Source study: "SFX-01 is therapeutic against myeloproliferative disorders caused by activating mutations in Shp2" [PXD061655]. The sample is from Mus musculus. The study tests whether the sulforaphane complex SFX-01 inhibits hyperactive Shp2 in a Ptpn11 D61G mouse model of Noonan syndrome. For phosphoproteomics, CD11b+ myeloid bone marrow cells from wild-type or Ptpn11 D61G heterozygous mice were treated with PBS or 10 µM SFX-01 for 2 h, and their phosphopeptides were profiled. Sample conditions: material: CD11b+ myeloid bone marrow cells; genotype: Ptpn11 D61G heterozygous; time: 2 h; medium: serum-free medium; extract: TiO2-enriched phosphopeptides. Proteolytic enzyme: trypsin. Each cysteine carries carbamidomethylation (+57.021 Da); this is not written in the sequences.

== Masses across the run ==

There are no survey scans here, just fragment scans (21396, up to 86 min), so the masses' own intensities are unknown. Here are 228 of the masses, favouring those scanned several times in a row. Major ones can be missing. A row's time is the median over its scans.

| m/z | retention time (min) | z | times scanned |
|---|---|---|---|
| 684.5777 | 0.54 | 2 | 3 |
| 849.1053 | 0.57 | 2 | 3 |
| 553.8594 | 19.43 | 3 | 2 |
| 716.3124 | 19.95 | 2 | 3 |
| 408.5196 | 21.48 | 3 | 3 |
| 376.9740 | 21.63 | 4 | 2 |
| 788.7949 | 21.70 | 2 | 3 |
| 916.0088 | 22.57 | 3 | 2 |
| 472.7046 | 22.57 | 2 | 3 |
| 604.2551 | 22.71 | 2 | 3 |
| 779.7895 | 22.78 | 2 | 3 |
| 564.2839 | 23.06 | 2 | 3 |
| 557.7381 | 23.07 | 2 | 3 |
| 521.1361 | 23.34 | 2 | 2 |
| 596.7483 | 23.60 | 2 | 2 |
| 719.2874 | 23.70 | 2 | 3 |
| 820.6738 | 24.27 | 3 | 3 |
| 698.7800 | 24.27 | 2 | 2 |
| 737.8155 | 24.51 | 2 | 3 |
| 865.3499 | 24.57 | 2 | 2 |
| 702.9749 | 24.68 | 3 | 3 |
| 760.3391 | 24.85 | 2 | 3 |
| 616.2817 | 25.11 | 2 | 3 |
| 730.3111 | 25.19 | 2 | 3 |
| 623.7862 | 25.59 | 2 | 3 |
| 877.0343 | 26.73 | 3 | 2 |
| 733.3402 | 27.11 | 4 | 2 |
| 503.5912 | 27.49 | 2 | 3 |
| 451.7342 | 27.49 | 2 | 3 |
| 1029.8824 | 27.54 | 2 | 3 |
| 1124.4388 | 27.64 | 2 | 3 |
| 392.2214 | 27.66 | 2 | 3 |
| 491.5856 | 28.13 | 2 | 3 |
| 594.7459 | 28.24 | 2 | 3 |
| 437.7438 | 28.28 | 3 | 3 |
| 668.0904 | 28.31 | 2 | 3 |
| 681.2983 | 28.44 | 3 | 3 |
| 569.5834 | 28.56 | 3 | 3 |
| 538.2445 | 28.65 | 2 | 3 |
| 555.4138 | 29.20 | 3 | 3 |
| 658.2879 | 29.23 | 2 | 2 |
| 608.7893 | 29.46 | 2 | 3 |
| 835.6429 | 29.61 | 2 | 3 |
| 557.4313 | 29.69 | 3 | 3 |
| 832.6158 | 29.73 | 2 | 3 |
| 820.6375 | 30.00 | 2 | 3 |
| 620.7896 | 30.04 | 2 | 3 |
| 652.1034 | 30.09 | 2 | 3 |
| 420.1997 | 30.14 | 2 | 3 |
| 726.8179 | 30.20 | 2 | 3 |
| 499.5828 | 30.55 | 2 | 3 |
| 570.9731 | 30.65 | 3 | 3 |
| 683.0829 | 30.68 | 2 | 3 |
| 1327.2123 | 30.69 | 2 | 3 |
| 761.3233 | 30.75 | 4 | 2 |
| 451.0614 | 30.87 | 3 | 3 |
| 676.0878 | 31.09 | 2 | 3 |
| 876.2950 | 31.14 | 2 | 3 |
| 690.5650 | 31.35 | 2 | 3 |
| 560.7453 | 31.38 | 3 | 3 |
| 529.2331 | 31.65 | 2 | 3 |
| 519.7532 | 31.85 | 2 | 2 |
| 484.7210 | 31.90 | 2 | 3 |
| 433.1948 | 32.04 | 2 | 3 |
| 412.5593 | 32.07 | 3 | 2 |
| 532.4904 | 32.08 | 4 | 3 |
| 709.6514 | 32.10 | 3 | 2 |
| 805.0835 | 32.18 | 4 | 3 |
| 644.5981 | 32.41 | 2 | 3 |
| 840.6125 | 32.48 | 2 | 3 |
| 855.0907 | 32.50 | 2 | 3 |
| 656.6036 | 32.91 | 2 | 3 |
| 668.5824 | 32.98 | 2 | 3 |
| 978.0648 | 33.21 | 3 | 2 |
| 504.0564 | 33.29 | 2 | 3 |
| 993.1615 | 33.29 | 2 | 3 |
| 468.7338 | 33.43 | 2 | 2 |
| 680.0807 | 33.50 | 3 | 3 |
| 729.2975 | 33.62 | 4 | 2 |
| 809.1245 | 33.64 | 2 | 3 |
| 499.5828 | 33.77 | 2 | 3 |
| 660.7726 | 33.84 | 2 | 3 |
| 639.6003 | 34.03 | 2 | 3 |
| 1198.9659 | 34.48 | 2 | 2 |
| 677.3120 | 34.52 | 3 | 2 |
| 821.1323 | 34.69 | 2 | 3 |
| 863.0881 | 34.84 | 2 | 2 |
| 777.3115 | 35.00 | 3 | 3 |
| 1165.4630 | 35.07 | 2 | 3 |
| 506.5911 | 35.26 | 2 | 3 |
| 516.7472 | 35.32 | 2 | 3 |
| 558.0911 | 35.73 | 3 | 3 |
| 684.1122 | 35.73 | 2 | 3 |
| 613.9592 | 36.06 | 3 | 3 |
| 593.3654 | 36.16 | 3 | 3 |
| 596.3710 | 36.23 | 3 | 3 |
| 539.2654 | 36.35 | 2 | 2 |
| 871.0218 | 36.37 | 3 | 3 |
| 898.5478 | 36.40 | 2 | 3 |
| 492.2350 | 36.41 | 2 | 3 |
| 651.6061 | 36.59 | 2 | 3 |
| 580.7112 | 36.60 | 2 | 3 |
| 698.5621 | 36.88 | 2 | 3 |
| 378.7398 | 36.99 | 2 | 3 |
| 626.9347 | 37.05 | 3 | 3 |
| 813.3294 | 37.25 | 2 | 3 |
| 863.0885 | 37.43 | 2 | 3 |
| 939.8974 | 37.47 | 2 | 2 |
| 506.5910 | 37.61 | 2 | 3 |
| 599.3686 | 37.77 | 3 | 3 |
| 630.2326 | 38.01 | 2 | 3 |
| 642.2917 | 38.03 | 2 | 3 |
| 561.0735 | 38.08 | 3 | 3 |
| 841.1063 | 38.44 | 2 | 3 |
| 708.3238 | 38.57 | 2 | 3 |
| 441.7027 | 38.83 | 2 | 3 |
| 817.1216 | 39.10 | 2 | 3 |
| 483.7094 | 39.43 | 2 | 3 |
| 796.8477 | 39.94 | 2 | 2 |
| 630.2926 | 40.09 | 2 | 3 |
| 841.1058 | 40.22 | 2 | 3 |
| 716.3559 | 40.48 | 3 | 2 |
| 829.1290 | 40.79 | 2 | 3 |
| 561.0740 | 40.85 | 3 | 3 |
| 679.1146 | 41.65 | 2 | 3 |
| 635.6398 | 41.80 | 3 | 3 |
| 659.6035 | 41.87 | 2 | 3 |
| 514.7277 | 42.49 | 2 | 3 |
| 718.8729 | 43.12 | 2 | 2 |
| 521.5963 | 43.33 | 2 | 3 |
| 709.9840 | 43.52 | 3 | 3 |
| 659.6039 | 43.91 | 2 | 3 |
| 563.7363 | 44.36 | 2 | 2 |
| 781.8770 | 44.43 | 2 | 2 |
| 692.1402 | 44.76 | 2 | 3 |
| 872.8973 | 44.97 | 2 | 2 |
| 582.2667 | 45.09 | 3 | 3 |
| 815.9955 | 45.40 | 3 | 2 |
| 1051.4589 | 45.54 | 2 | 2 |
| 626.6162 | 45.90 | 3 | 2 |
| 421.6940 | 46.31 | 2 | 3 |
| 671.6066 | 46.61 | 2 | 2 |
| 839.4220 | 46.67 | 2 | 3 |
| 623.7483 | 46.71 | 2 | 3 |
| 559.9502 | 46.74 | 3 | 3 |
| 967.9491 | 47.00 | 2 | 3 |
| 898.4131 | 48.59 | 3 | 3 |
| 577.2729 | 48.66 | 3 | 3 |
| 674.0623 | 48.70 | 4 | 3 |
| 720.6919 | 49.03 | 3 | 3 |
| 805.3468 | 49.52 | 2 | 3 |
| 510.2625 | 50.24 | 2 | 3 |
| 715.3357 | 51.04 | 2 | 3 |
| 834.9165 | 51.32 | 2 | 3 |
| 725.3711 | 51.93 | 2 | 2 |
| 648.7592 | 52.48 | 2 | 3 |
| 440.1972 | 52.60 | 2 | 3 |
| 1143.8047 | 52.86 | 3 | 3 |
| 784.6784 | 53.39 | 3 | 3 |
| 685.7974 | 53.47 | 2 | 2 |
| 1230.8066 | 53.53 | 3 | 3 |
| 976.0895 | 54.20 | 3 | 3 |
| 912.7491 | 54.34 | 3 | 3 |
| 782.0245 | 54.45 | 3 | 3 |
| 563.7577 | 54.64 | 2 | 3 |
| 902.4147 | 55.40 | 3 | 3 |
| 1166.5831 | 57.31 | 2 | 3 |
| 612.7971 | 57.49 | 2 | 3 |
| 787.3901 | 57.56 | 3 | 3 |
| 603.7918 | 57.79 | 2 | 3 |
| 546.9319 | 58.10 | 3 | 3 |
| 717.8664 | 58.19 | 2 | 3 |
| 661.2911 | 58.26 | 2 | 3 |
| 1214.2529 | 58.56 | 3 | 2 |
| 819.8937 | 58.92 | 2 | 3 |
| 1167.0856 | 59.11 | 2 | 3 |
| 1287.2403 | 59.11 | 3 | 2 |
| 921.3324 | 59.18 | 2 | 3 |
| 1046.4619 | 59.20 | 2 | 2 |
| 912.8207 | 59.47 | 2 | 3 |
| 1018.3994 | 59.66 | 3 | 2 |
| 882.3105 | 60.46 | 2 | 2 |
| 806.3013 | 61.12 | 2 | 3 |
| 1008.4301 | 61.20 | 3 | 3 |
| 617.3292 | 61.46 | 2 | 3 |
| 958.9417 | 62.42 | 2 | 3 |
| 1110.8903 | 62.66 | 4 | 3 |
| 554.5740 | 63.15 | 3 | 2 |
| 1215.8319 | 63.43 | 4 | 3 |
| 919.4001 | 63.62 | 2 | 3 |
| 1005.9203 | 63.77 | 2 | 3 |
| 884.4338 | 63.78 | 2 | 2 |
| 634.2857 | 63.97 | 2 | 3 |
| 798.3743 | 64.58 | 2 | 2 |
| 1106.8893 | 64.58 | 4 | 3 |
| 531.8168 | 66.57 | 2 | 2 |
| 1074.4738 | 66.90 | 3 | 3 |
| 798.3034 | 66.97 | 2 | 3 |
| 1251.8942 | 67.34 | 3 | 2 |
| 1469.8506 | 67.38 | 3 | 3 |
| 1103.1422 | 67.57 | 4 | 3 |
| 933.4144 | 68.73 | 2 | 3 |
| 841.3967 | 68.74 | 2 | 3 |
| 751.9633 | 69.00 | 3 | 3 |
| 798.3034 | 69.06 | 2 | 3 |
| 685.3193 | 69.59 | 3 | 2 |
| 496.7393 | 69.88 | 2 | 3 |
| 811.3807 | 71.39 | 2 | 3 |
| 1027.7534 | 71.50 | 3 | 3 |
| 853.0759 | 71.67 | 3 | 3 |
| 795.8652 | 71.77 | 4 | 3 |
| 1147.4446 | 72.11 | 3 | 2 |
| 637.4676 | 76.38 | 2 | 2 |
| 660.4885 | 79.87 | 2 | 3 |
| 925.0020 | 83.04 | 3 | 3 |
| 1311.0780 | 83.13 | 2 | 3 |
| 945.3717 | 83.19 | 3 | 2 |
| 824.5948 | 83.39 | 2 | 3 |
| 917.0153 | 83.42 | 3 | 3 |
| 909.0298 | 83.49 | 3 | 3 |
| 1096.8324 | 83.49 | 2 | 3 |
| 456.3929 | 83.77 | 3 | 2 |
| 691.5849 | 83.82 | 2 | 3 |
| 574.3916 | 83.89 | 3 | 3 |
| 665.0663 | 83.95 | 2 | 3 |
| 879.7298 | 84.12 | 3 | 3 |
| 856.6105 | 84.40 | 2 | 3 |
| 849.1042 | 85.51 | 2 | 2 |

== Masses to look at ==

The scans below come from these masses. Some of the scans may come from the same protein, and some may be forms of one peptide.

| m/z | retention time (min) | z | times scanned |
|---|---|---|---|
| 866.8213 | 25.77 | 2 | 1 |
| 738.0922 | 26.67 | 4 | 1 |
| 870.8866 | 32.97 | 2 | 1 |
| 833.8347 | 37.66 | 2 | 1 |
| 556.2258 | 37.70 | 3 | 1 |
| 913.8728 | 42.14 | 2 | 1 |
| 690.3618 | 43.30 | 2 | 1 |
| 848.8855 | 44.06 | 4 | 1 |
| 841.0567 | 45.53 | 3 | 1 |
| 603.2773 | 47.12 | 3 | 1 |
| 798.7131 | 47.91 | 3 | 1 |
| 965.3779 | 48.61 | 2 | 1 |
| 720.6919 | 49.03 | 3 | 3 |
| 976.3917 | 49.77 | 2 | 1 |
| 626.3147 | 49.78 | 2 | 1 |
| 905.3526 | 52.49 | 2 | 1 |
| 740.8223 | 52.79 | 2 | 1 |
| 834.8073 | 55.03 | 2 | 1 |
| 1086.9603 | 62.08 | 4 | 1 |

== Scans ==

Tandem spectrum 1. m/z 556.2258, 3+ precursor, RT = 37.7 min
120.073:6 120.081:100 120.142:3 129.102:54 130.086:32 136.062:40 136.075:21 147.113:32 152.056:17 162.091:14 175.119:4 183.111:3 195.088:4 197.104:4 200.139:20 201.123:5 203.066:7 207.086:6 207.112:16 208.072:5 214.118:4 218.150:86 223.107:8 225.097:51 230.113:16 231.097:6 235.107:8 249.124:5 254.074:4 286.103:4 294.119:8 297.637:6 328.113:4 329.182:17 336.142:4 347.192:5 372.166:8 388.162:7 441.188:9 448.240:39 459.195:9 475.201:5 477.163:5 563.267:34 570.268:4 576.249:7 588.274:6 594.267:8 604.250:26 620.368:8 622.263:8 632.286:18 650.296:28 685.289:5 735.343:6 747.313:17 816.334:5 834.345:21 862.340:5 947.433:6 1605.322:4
Peak identities:
120.08  imm(F)
218.15  y2
129.10  y1-H2O
225.10  internal SH
448.24  y4
563.27  y5
147.11  y1
130.09  y1-NH3
650.30  y6
604.25  b5-H2O
136.08  imm(Y)
834.35  y8-H3PO4
200.14  y2-H2O
632.29  y6-H2O
747.31  y7-H2O
329.18  y3-H2O
207.11  a2
459.20  b4
441.19  b4-H2O
372.17  b3
594.27  a5
622.26  b5
235.11  b2
203.07  internal DS
388.16  internal HSY
207.09  internal SH-H2O
735.34  b6
231.10  internal TE
947.43  y9-H3PO4
347.19  y3
201.12  y2-NH3
197.10  internal SH-CO
Interpretation: FSHSYLS[Phospho]DSDTEAK, 0.90; or FSHSYLSDS[Phospho]DTEAK, 0.10
The site of the modification is ambiguous.

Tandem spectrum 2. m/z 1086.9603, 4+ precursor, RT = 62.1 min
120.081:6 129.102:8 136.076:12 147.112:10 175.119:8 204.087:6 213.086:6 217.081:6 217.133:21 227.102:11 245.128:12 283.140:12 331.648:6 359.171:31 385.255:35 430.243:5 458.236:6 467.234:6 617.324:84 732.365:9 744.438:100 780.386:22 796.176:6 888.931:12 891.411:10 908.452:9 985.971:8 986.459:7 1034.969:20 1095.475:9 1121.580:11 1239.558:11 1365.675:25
Peak identities:
617.32  y6
359.17  internal PFN
1365.68  y12
780.39  y7
136.08  imm(Y)
283.14  internal PGQ
1121.58  y10
147.11  y1
891.41  y8-NH3
908.45  y8
129.10  y1-H2O
458.24  internal PFNV
120.08  b2-NH3++
430.24  b4
Interpretation: VRSSDMDQQDDMLSGMENS[Phospho]NVSENDIPFNVQYPGQTSK at M+2, 0.15; or VRSSDMDQQDDMLSGMENSNVS[Phospho]ENDIPFNVQYPGQTSK at M+2, 0.15; or VRSSDMDQQDDMLS[Phospho]GMENSNVSENDIPFNVQYPGQTSK at M+2, 0.15; or VRSS[Phospho]DMDQQDDMLSGMENSNVSENDIPFNVQYPGQTSK at M+2, 0.05
The site of the modification is ambiguous.

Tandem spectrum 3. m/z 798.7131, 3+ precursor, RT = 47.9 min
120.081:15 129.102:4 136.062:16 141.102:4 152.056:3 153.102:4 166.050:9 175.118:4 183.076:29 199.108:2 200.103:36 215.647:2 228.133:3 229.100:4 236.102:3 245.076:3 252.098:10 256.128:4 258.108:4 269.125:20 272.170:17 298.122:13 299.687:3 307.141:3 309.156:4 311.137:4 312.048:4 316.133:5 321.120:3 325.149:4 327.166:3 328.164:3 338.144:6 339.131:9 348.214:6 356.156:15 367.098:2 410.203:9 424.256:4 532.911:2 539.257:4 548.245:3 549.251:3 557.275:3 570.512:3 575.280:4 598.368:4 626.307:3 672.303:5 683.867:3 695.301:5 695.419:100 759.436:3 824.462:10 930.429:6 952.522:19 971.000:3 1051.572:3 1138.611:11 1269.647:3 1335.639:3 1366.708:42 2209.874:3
Peak identities:
695.42  y6
1366.71  y12
200.10  b2
183.08  b2-NH3
269.13  b3-H3PO4
952.52  y8
272.17  y2
120.08  imm(F)
356.16  b4-H3PO4
298.12  internal PMS-H2O
1138.61  y10
824.46  y7
348.21  y6++
930.43  b10-H3PO4
316.13  internal PMS
672.30  internal PMSVQE
256.13  internal SPA
424.26  internal PPTK
598.37  y5
229.10  internal PM
175.12  y1
258.11  internal QE
575.28  internal PASATF
683.87  y12++
327.17  internal PASA
1051.57  y9
1269.65  y11
299.69  y5++
971.00  y18++
228.13  internal VQ
367.10  b3
199.11  internal PT
Interpretation: AQS[Phospho]SPASATFPMSVQEPPTKPR, 0.55; or AQSS[Phospho]PASATFPMSVQEPPTKPR, 0.45
The site of the modification is ambiguous.

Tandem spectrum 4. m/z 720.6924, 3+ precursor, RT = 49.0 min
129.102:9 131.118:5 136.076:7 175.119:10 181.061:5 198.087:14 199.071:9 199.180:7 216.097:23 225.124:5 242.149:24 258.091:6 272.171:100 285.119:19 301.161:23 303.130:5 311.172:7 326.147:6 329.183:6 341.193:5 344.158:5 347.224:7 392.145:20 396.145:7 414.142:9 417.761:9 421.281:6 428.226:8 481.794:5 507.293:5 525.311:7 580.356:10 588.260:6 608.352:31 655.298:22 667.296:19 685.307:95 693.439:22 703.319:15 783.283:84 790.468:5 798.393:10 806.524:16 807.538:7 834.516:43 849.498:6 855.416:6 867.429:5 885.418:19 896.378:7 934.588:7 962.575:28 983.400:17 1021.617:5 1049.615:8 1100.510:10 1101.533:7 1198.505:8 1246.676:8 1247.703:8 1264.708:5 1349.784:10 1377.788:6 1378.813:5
Peak identities:
272.17  y2
685.31  y6-H3PO4
783.28  y6
834.52  b8
608.35  b6
962.58  b9
242.15  internal LQ
216.10  internal QS
301.16  b3
392.15  y6++
285.12  internal SQS-H2O
885.42  y8-H3PO4
983.40  y8
806.52  a8
198.09  internal QS-H2O
1100.51  y10-H3PO4
175.12  y1
798.39  y7-H3PO4
580.36  a6
1349.78  a13
417.76  b8++
1246.68  b12-H2O
428.23  y4-H3PO4
1049.62  b10
1198.51  y10
934.59  a9
525.31  b10++
311.17  internal LQS-H2O
896.38  y7
258.09  internal PC
329.18  internal LQS
588.26  y5-H3PO4
421.28  internal PPLI
1377.79  b13
326.15  internal QSQ-H2O
1264.71  b12
1021.62  a10
344.16  internal QSQ
481.79  b9++
341.19  y3-H3PO4
303.13  internal SQS
Interpretation: GSRPPLILQSQSLPCSS[Phospho]PR, 0.95

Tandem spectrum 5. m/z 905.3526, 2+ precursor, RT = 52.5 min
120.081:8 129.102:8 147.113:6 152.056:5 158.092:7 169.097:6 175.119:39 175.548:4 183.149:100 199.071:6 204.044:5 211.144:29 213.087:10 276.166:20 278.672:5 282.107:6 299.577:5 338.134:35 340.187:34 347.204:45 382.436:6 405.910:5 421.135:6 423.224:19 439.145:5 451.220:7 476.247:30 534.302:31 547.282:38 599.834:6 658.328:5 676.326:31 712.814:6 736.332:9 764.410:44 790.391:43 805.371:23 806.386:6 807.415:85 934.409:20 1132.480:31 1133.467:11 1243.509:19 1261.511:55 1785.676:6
Peak identities:
183.15  internal PI-CO
1261.51  y11-H3PO4
347.20  y3
175.12  y1
547.28  y5
338.13  b3
340.19  internal EPI
676.33  y6
1132.48  y10-H3PO4
476.25  y4
211.14  internal PI
805.37  y7
276.17  y2
934.41  y8
423.22  a4
213.09  a2
736.33  y13-H3PO4++
451.22  b4
158.09  y1-NH3
Interpretation: [Gln->pyro-Glu]-QEPIES[Phospho]EEEEAEATR, 0.99

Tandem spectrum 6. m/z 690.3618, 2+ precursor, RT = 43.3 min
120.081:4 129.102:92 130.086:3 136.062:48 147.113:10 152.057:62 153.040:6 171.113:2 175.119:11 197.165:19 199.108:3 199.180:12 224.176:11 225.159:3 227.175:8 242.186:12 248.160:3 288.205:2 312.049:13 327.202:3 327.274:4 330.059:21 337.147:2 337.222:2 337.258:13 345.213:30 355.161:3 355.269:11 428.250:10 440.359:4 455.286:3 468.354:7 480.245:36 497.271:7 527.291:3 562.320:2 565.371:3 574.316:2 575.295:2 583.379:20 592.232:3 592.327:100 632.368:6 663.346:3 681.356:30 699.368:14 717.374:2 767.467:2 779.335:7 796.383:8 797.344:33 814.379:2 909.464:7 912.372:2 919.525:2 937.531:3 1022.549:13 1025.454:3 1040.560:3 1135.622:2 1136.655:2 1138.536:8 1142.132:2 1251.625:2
Peak identities:
129.10  y1-H2O
797.34  y7
345.21  y3
681.36  prec-H2O++
583.38  b5
699.37  y7-H3PO4
337.26  b3-H2O
242.19  b2
355.27  b3
224.18  b2-H2O
428.25  y4-H3PO4
147.11  y1
1138.54  y10
779.34  y7-H2O
468.35  b4
440.36  a4
327.27  a3
130.09  y1-NH3
248.16  y2
1025.45  y9
565.37  b5-H2O
1040.56  y10-H3PO4
455.29  internal LLLD
327.20  y3-H2O
225.16  b2-NH3
937.53  b9-H3PO4
912.37  y8
1251.63  y11
767.47  b7
Interpretation: KLLLDPSST[Phospho]PTK, 0.80; or KLLLDPSS[Phospho]TPTK, 0.20
The site of the modification is ambiguous.

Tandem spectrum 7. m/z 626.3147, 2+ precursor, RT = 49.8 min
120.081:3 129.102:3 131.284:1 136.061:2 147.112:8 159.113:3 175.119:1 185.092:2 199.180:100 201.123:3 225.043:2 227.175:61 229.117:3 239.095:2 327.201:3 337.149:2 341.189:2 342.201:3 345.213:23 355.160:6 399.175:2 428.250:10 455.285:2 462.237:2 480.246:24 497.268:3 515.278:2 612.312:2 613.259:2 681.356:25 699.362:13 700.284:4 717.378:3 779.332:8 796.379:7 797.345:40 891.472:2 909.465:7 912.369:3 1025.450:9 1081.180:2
Peak identities:
199.18  a2
227.18  b2
797.35  y7
345.21  y3
699.36  y7-H3PO4
428.25  y4-H3PO4
1025.45  y9
147.11  y1
779.33  y7-H2O
700.28  y6
327.20  y3-H2O
201.12  internal LD-CO
912.37  y8
229.12  internal LD
129.10  y1-H2O
342.20  internal LLD
455.29  b4
399.18  y7++
515.28  y5-H3PO4
613.26  y5
185.09  internal PS
Interpretation: LLLDPSST[Phospho]PTK, 0.90; or LLLDPSS[Phospho]TPTK, 0.10
The site of the modification is ambiguous.

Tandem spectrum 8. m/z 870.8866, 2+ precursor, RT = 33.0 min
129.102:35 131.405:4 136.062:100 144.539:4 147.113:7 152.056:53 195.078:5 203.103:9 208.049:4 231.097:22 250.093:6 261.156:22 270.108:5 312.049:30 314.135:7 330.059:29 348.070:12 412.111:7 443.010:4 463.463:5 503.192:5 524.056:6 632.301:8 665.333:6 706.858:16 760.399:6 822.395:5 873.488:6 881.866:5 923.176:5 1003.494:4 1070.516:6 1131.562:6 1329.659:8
Peak identities:
129.10  y1-H2O
261.16  y2
231.10  b2
706.86  y12-H3PO4++
203.10  a2
1329.66  y11
632.30  y5
314.14  b3-H3PO4
412.11  b3
147.11  y1
873.49  y7
1131.56  y9
665.33  y11++
760.40  y6
Interpretation: TET[Phospho]PTEELKQNENK, 0.99

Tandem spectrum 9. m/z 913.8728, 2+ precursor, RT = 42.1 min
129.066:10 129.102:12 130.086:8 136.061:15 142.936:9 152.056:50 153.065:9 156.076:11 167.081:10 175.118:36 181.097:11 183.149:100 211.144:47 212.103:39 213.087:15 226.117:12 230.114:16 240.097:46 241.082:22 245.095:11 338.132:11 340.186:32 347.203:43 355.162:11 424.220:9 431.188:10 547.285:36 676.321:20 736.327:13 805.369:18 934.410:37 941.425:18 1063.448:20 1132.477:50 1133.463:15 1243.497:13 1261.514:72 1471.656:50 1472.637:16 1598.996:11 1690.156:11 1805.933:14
Against scan 5, the neutral mass is about 17.04 Da heavier. Recurring here: that scan's y1, y3, y5, y6, y7 and y8.
Peak identities:
183.15  internal PI-CO
1261.51  y11-H3PO4
1132.48  y10-H3PO4
1471.66  y13-H3PO4
211.14  internal PI
240.10  b2-H2O
347.20  y3
934.41  y8
175.12  y1
547.29  y5
340.19  internal EPI
241.08  b2-NH3
676.32  y6
1063.45  y9
805.37  y7
230.11  a2
736.33  y13-H3PO4++
338.13  b3-NH3
355.16  b3
Interpretation: QEPIES[Phospho]EEEEAEATR, 0.99

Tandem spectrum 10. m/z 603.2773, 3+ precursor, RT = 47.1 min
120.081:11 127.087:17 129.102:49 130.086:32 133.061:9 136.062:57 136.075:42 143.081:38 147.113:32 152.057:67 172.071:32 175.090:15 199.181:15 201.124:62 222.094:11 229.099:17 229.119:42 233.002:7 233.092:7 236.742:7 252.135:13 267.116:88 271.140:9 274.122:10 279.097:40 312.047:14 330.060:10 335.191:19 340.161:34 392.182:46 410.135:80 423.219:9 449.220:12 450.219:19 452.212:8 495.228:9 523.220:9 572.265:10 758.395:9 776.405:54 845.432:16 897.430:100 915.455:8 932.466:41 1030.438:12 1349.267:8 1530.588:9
Peak identities:
410.14  internal MYD
776.41  y7
129.10  y1-H2O
392.18  internal YDI
136.08  imm(Y)
932.47  y9-H3PO4
143.08  b2
147.11  y1
130.09  y1-NH3
335.19  y3
450.22  y4
845.43  y8-H3PO4
1030.44  y9
572.27  y10++
274.12  b3
423.22  y8-H3PO4++
758.40  y7-H2O
523.22  internal MYDI
Interpretation: AAMYDIISS[Phospho]PTKDSTK, 0.98

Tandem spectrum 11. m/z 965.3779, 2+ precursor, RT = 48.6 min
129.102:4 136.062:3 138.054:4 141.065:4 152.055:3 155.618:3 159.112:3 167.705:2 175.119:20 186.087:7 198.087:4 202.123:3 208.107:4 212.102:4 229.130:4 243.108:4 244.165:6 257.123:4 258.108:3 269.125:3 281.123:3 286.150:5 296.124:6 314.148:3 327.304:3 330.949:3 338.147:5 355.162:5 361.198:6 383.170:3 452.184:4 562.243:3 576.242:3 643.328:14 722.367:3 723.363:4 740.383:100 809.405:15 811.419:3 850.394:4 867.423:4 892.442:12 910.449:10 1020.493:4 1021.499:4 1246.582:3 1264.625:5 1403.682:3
Peak identities:
740.38  y7
175.12  y1
809.41  y8-H3PO4
643.33  y6
910.45  y9-H3PO4
186.09  b3
361.20  y2
355.16  internal PEQ
286.15  a5
1264.63  y12-H3PO4
212.10  internal PGG
257.12  b4
229.13  a4
723.36  y7-NH3
314.15  b5
258.11  internal EQ
383.17  b6-H2O
Interpretation: GGAAGSS[Phospho]PEQTS[Phospho]PPGGAWR, 0.65; or GGAAGS[Phospho]SPEQTS[Phospho]PPGGAWR, 0.30
The site of the modification is ambiguous.

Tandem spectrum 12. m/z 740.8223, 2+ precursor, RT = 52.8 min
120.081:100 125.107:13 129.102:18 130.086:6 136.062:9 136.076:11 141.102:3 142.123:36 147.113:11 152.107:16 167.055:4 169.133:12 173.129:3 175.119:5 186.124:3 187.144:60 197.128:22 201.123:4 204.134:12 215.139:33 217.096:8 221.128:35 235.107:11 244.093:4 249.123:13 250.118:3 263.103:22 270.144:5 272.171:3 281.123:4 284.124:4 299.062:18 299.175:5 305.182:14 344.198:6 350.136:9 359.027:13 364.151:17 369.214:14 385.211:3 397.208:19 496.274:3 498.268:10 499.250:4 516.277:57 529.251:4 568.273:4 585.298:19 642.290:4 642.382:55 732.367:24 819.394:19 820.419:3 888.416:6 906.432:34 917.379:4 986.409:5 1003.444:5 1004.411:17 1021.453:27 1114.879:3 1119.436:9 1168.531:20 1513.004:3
Peak identities:
120.08  imm(F)
187.14  a2
516.28  y5
221.13  internal TF-CO
906.43  y9-H3PO4
215.14  b2
1021.45  y10-H3PO4
732.37  y7-H3PO4
263.10  internal FD
197.13  b2-H2O
1168.53  y11-H3PO4
585.30  y6-H3PO4
819.39  y8-H3PO4
129.10  y1-H2O
364.15  internal TFD
1004.41  y9
305.18  y3
249.12  internal TF
204.13  y2
235.11  internal SF
147.11  y1
498.27  y5-H2O
350.14  internal FDS
1119.44  y10
217.10  internal SF-H2O
344.20  b3-H2O
130.09  y1-NH3
499.25  y5-NH3
917.38  y8
186.12  y2-H2O
Interpretation: LTFDSSFS[Phospho]PNTGK, 0.99

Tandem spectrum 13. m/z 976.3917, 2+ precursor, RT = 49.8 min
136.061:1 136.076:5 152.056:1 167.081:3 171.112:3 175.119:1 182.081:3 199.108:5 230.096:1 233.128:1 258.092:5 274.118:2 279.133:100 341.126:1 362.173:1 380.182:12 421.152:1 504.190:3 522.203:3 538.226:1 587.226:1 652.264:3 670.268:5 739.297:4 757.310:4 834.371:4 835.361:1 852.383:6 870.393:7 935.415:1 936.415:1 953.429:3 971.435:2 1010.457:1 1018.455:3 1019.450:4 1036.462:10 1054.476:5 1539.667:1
Peak identities:
279.13  y2
380.18  y3
870.39  b8
852.38  b8-H2O
199.11  internal TP
258.09  internal PC
136.08  imm(Y)
1054.48  b10-H3PO4
739.30  b7-H2O
757.31  b7
182.08  y1
522.20  internal PCYT
171.11  internal TP-CO
953.43  b9-H2O
652.26  b6-H2O
971.44  b9
421.15  internal PCY
230.10  internal PC-CO
538.23  b5-H2O
362.17  y3-H2O
Interpretation: ETTSHNSLTT[Phospho]PCYTPY, 0.95

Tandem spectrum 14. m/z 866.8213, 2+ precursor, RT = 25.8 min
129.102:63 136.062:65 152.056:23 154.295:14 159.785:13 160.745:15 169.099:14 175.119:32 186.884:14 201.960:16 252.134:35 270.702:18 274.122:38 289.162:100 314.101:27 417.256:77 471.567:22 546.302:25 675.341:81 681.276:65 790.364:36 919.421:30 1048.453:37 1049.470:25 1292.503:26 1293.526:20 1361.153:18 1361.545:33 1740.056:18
Peak identities:
289.16  y3
675.34  y6
417.26  y4
681.28  y12-H3PO4++
274.12  b2
1048.45  y9
790.36  y7
1361.55  y12-H3PO4
175.12  y1
546.30  y5
Interpretation: ICS[Phospho]DEEEDEEKGGR, 0.99

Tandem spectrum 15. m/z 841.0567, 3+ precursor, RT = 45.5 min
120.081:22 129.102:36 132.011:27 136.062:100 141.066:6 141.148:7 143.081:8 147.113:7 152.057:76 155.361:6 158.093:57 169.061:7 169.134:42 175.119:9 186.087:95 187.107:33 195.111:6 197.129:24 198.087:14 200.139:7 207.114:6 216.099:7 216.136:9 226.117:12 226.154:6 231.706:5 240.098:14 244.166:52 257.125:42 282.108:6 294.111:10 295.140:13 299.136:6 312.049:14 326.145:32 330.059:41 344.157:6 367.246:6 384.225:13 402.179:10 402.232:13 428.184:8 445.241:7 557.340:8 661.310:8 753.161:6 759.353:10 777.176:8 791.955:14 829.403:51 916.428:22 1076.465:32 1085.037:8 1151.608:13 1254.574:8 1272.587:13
Peak identities:
186.09  b2
158.09  a2
244.17  y2
829.40  y9
257.13  b3
169.13  internal PV-CO
129.10  y1-H2O
1076.47  y11
326.15  b4-H2O
197.13  internal PV
916.43  y10
120.08  imm(F)
240.10  b3-NH3
198.09  internal AGS-H2O
1151.61  b11-H3PO4
402.23  y4
384.23  y4-H2O
1272.59  y13
226.12  internal PQ
759.35  internal PLRS[Phospho]PQ
1254.57  y13-H2O
143.08  internal AA
661.31  y7
147.11  y1
216.10  internal AGS
445.24  internal SFPL
169.06  b2-NH3
367.25  internal PLR
344.16  b4
226.15  y2-H2O
Interpretation: NAASFPLRS[Phospho]PQPVCSPAGSDGTPK, 0.90

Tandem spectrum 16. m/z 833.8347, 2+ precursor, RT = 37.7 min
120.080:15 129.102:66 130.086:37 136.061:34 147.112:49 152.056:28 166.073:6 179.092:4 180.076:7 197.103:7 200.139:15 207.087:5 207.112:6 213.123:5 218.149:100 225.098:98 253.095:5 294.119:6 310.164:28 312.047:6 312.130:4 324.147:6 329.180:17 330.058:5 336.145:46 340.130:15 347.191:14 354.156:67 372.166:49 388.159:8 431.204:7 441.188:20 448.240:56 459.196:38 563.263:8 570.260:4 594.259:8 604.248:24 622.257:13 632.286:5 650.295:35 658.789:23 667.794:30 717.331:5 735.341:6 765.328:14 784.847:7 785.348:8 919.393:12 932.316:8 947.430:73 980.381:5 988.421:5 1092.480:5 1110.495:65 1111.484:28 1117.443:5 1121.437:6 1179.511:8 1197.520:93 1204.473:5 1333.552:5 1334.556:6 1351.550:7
The same neutral mass as scan 1, at another charge and at about the same time. The peaks in common include that scan's b5, b6, y1, y2, y3, y4, y5 and y6.
Peak identities:
218.15  y2
225.10  internal SH
1197.52  y11-H3PO4
947.43  y9-H3PO4
354.16  b3-H2O
129.10  y1-H2O
1110.50  y10-H3PO4
448.24  y4
147.11  y1
372.17  b3
459.20  b4
130.09  y1-NH3
650.30  y6
667.79  y12-H3PO4++
604.25  b5-H2O
441.19  b4-H2O
329.18  y3-H2O
200.14  y2-H2O
120.08  imm(F)
347.19  y3
765.33  y7
622.26  b5
919.39  b8-H3PO4
785.35  prec-H3PO4++ 13C
932.32  y8
563.26  y5
388.16  internal HSY
784.85  prec-H3PO4++
1351.55  b12-H3PO4
197.10  internal SH-CO
431.20  a4
735.34  b6
1121.44  b10-H3PO4
207.11  a2
294.12  internal SHS-H2O
207.09  internal SH-H2O
717.33  b6-H2O
632.29  y6-H2O
312.13  internal SHS
Interpretation: FSHSYLS[Phospho]DSDTEAK, 0.99

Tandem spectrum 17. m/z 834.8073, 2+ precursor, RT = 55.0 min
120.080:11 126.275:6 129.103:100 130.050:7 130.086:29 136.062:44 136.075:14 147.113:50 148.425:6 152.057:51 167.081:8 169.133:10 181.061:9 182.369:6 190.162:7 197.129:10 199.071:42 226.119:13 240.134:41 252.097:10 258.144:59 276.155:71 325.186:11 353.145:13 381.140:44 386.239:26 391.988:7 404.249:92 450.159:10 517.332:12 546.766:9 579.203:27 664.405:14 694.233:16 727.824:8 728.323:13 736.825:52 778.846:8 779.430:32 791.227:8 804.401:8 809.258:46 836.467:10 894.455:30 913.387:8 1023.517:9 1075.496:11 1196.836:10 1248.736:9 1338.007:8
Peak identities:
129.10  y1-H2O
404.25  y3
276.16  y2
258.14  y2-H2O
147.11  y1
381.14  b4-H3PO4
779.43  y6
894.46  y7
130.09  y1-NH3
386.24  y3-H2O
664.41  y5
517.33  y4
120.08  imm(F)
252.10  b3-H3PO4
546.77  y9-H3PO4++
Interpretation: [Gln->pyro-Glu]-QAS[Phospho]ES[Phospho]EDDFIKEK, 0.99

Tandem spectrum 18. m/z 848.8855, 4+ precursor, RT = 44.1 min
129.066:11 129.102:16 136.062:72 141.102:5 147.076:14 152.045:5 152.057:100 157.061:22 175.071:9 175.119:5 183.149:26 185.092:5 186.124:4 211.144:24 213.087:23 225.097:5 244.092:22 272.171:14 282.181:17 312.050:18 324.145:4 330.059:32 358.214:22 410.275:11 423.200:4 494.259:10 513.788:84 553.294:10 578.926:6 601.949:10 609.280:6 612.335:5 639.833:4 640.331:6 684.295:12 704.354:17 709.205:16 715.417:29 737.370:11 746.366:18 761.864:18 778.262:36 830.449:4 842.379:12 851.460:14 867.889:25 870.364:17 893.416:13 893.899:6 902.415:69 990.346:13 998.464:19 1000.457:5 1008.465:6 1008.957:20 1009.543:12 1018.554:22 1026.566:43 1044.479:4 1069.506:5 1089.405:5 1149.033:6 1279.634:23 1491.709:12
Peak identities:
513.79  y9++
902.42  y16-H3PO4++
1026.57  y9
715.42  y6
183.15  internal PL-CO
211.14  internal PL
1279.63  b12
213.09  internal PD
244.09  b3-H2O
358.21  y6++
157.06  b2-H2O
1008.96  b19-H3PO4++
998.46  b9
761.86  y13++
746.37  b14++
870.36  b8
704.35  y12++
282.18  internal PLA
272.17  y2
147.08  a2
1009.54  y9-NH3
684.30  b7
842.38  a8
1491.71  b14
410.28  internal KPLA
737.37  b14-H2O++
494.26  internal PLAPD
175.07  b2
640.33  b12++
1149.03  y21-H3PO4++
609.28  internal PTSHW
1008.47  y18-H3PO4++
185.09  internal SP
175.12  y1
225.10  internal SH
324.15  internal HW
423.20  internal PTSH
639.83  y11++
1044.48  y27+++
830.45  y7
Interpretation: SSSPTSHWKPLAPDPS[Phospho]DDEHDPVDSISRPR, 0.99

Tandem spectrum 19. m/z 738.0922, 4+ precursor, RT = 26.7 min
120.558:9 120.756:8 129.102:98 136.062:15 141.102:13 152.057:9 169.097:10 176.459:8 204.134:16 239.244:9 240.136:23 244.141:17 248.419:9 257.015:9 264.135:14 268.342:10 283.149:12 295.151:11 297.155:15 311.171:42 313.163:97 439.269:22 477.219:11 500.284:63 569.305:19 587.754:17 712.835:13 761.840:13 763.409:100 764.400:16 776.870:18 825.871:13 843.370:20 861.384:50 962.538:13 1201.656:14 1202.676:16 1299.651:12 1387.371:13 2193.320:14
Peak identities:
763.41  y8-H3PO4
129.10  y1-H2O
313.16  b3-H3PO4
500.28  y5
861.38  y8
311.17  internal PAAA
240.14  internal PAA
439.27  internal PAAAK
843.37  y8-H2O
569.31  y6-H3PO4
776.87  b15-H3PO4++
244.14  b2
587.75  b10++
204.13  y2
297.16  internal QPA
1201.66  y13-H3PO4
141.10  internal PA-CO
761.84  b14++
712.84  b14-H3PO4++
825.87  b15++
962.54  y10-H3PO4
1299.65  y13
169.10  internal PA
Interpretation: RSS[Phospho]PSNRPPDGPGHQPAAAKPPS[Phospho]PAQGK, 0.85

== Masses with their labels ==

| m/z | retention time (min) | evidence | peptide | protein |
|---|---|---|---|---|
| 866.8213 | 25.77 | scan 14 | ICS[Phospho]DEEEDEEKGGR | Ubn1 |
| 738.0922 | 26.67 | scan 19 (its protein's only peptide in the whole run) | RSS[Phospho]PSNRPPDGPGHQPAAAKPPS[Phospho]PAQGK | Zfp91 (rests on one peptide) |
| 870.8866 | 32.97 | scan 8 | TET[Phospho]PTEELKQNENK | Nipbl |
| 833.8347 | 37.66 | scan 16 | FSHSYLS[Phospho]DSDTEAK | Myo18a |
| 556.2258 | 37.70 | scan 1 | FSHSYLS[Phospho]DSDTEAK (site uncertain) | Myo18a |
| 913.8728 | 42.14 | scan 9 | QEPIES[Phospho]EEEEAEATR | Hdac4 |
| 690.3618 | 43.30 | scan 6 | KLLLDPSST[Phospho]PTK (site uncertain) | Lamtor1 |
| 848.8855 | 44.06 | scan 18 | SSSPTSHWKPLAPDPS[Phospho]DDEHDPVDSISRPR | Myo18a |
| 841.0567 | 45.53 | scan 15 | NAASFPLRS[Phospho]PQPVCSPAGSDGTPK | Nipbl |
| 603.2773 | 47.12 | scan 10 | AAMYDIISS[Phospho]PTKDSTK | Nipbl |
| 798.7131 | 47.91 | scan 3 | AQS[Phospho]SPASATFPMSVQEPPTKPR (site uncertain) | Hdac4 |
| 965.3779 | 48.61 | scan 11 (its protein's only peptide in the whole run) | GGAAGSS[Phospho]PEQTS[Phospho]PPGGAWR (site uncertain) | Mapkapk2 (rests on one peptide) |
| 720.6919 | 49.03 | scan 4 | GSRPPLILQSQSLPCSS[Phospho]PR | Nipbl |
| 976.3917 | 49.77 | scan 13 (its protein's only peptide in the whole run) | ETTSHNSLTT[Phospho]PCYTPY | Mapkapk2 (rests on one peptide) |
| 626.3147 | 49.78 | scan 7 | LLLDPSST[Phospho]PTK (site uncertain) | Lamtor1 |
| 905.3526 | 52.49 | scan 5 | [Gln->pyro-Glu]-QEPIES[Phospho]EEEEAEATR | Hdac4 |
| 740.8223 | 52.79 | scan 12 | LTFDSSFS[Phospho]PNTGK | Vdac1 |
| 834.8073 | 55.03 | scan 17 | [Gln->pyro-Glu]-QAS[Phospho]ES[Phospho]EDDFIKEK | Ubn1 |
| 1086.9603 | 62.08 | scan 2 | VRSSDMDQQDDMLSGMENS[Phospho]NVSENDIPFNVQYPGQTSK at M+2 (only a guess) | Nipbl, if the peptide is right |

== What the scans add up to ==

- Scans 1, 16 and 18: 2 peptides of Unconventional myosin-XVIIIa (Myo18a, Q9JMH9). These scans cover residues 2001-2044 of its 2050 residues.
- Scans 3, 5 and 9: 2 peptides of Histone deacetylase 4 (Hdac4, Q6NZM9). These scans cover residues 557-571 and 627-648 of its 1076 residues.
- Scans 4, 8, 10 and 15: 4 peptides of Nipped-B-like protein (Nipbl, Q6KCD5). These scans cover residues 266-308, 342-357 and 644-657 of its 2798 residues. Scan 2 may belong here too.
- Scans 6 and 7: 2 peptides of Ragulator complex protein LAMTOR1 (Lamtor1, Q9CQ22). These scans cover residues 20-31 of its 161 residues.
- Scans 11 and 13: 2 peptides of non-specific serine/threonine protein kinase (Mapkapk2, A0A4P3APB9). These scans cover residues 6-24 and 246-261 of its 433 residues.
- Scans 14 and 17: 2 peptides of Ubinuclein-1 (Ubn1, Q4G0F8). These scans cover residues 171-183 and 491-504 of its 1135 residues.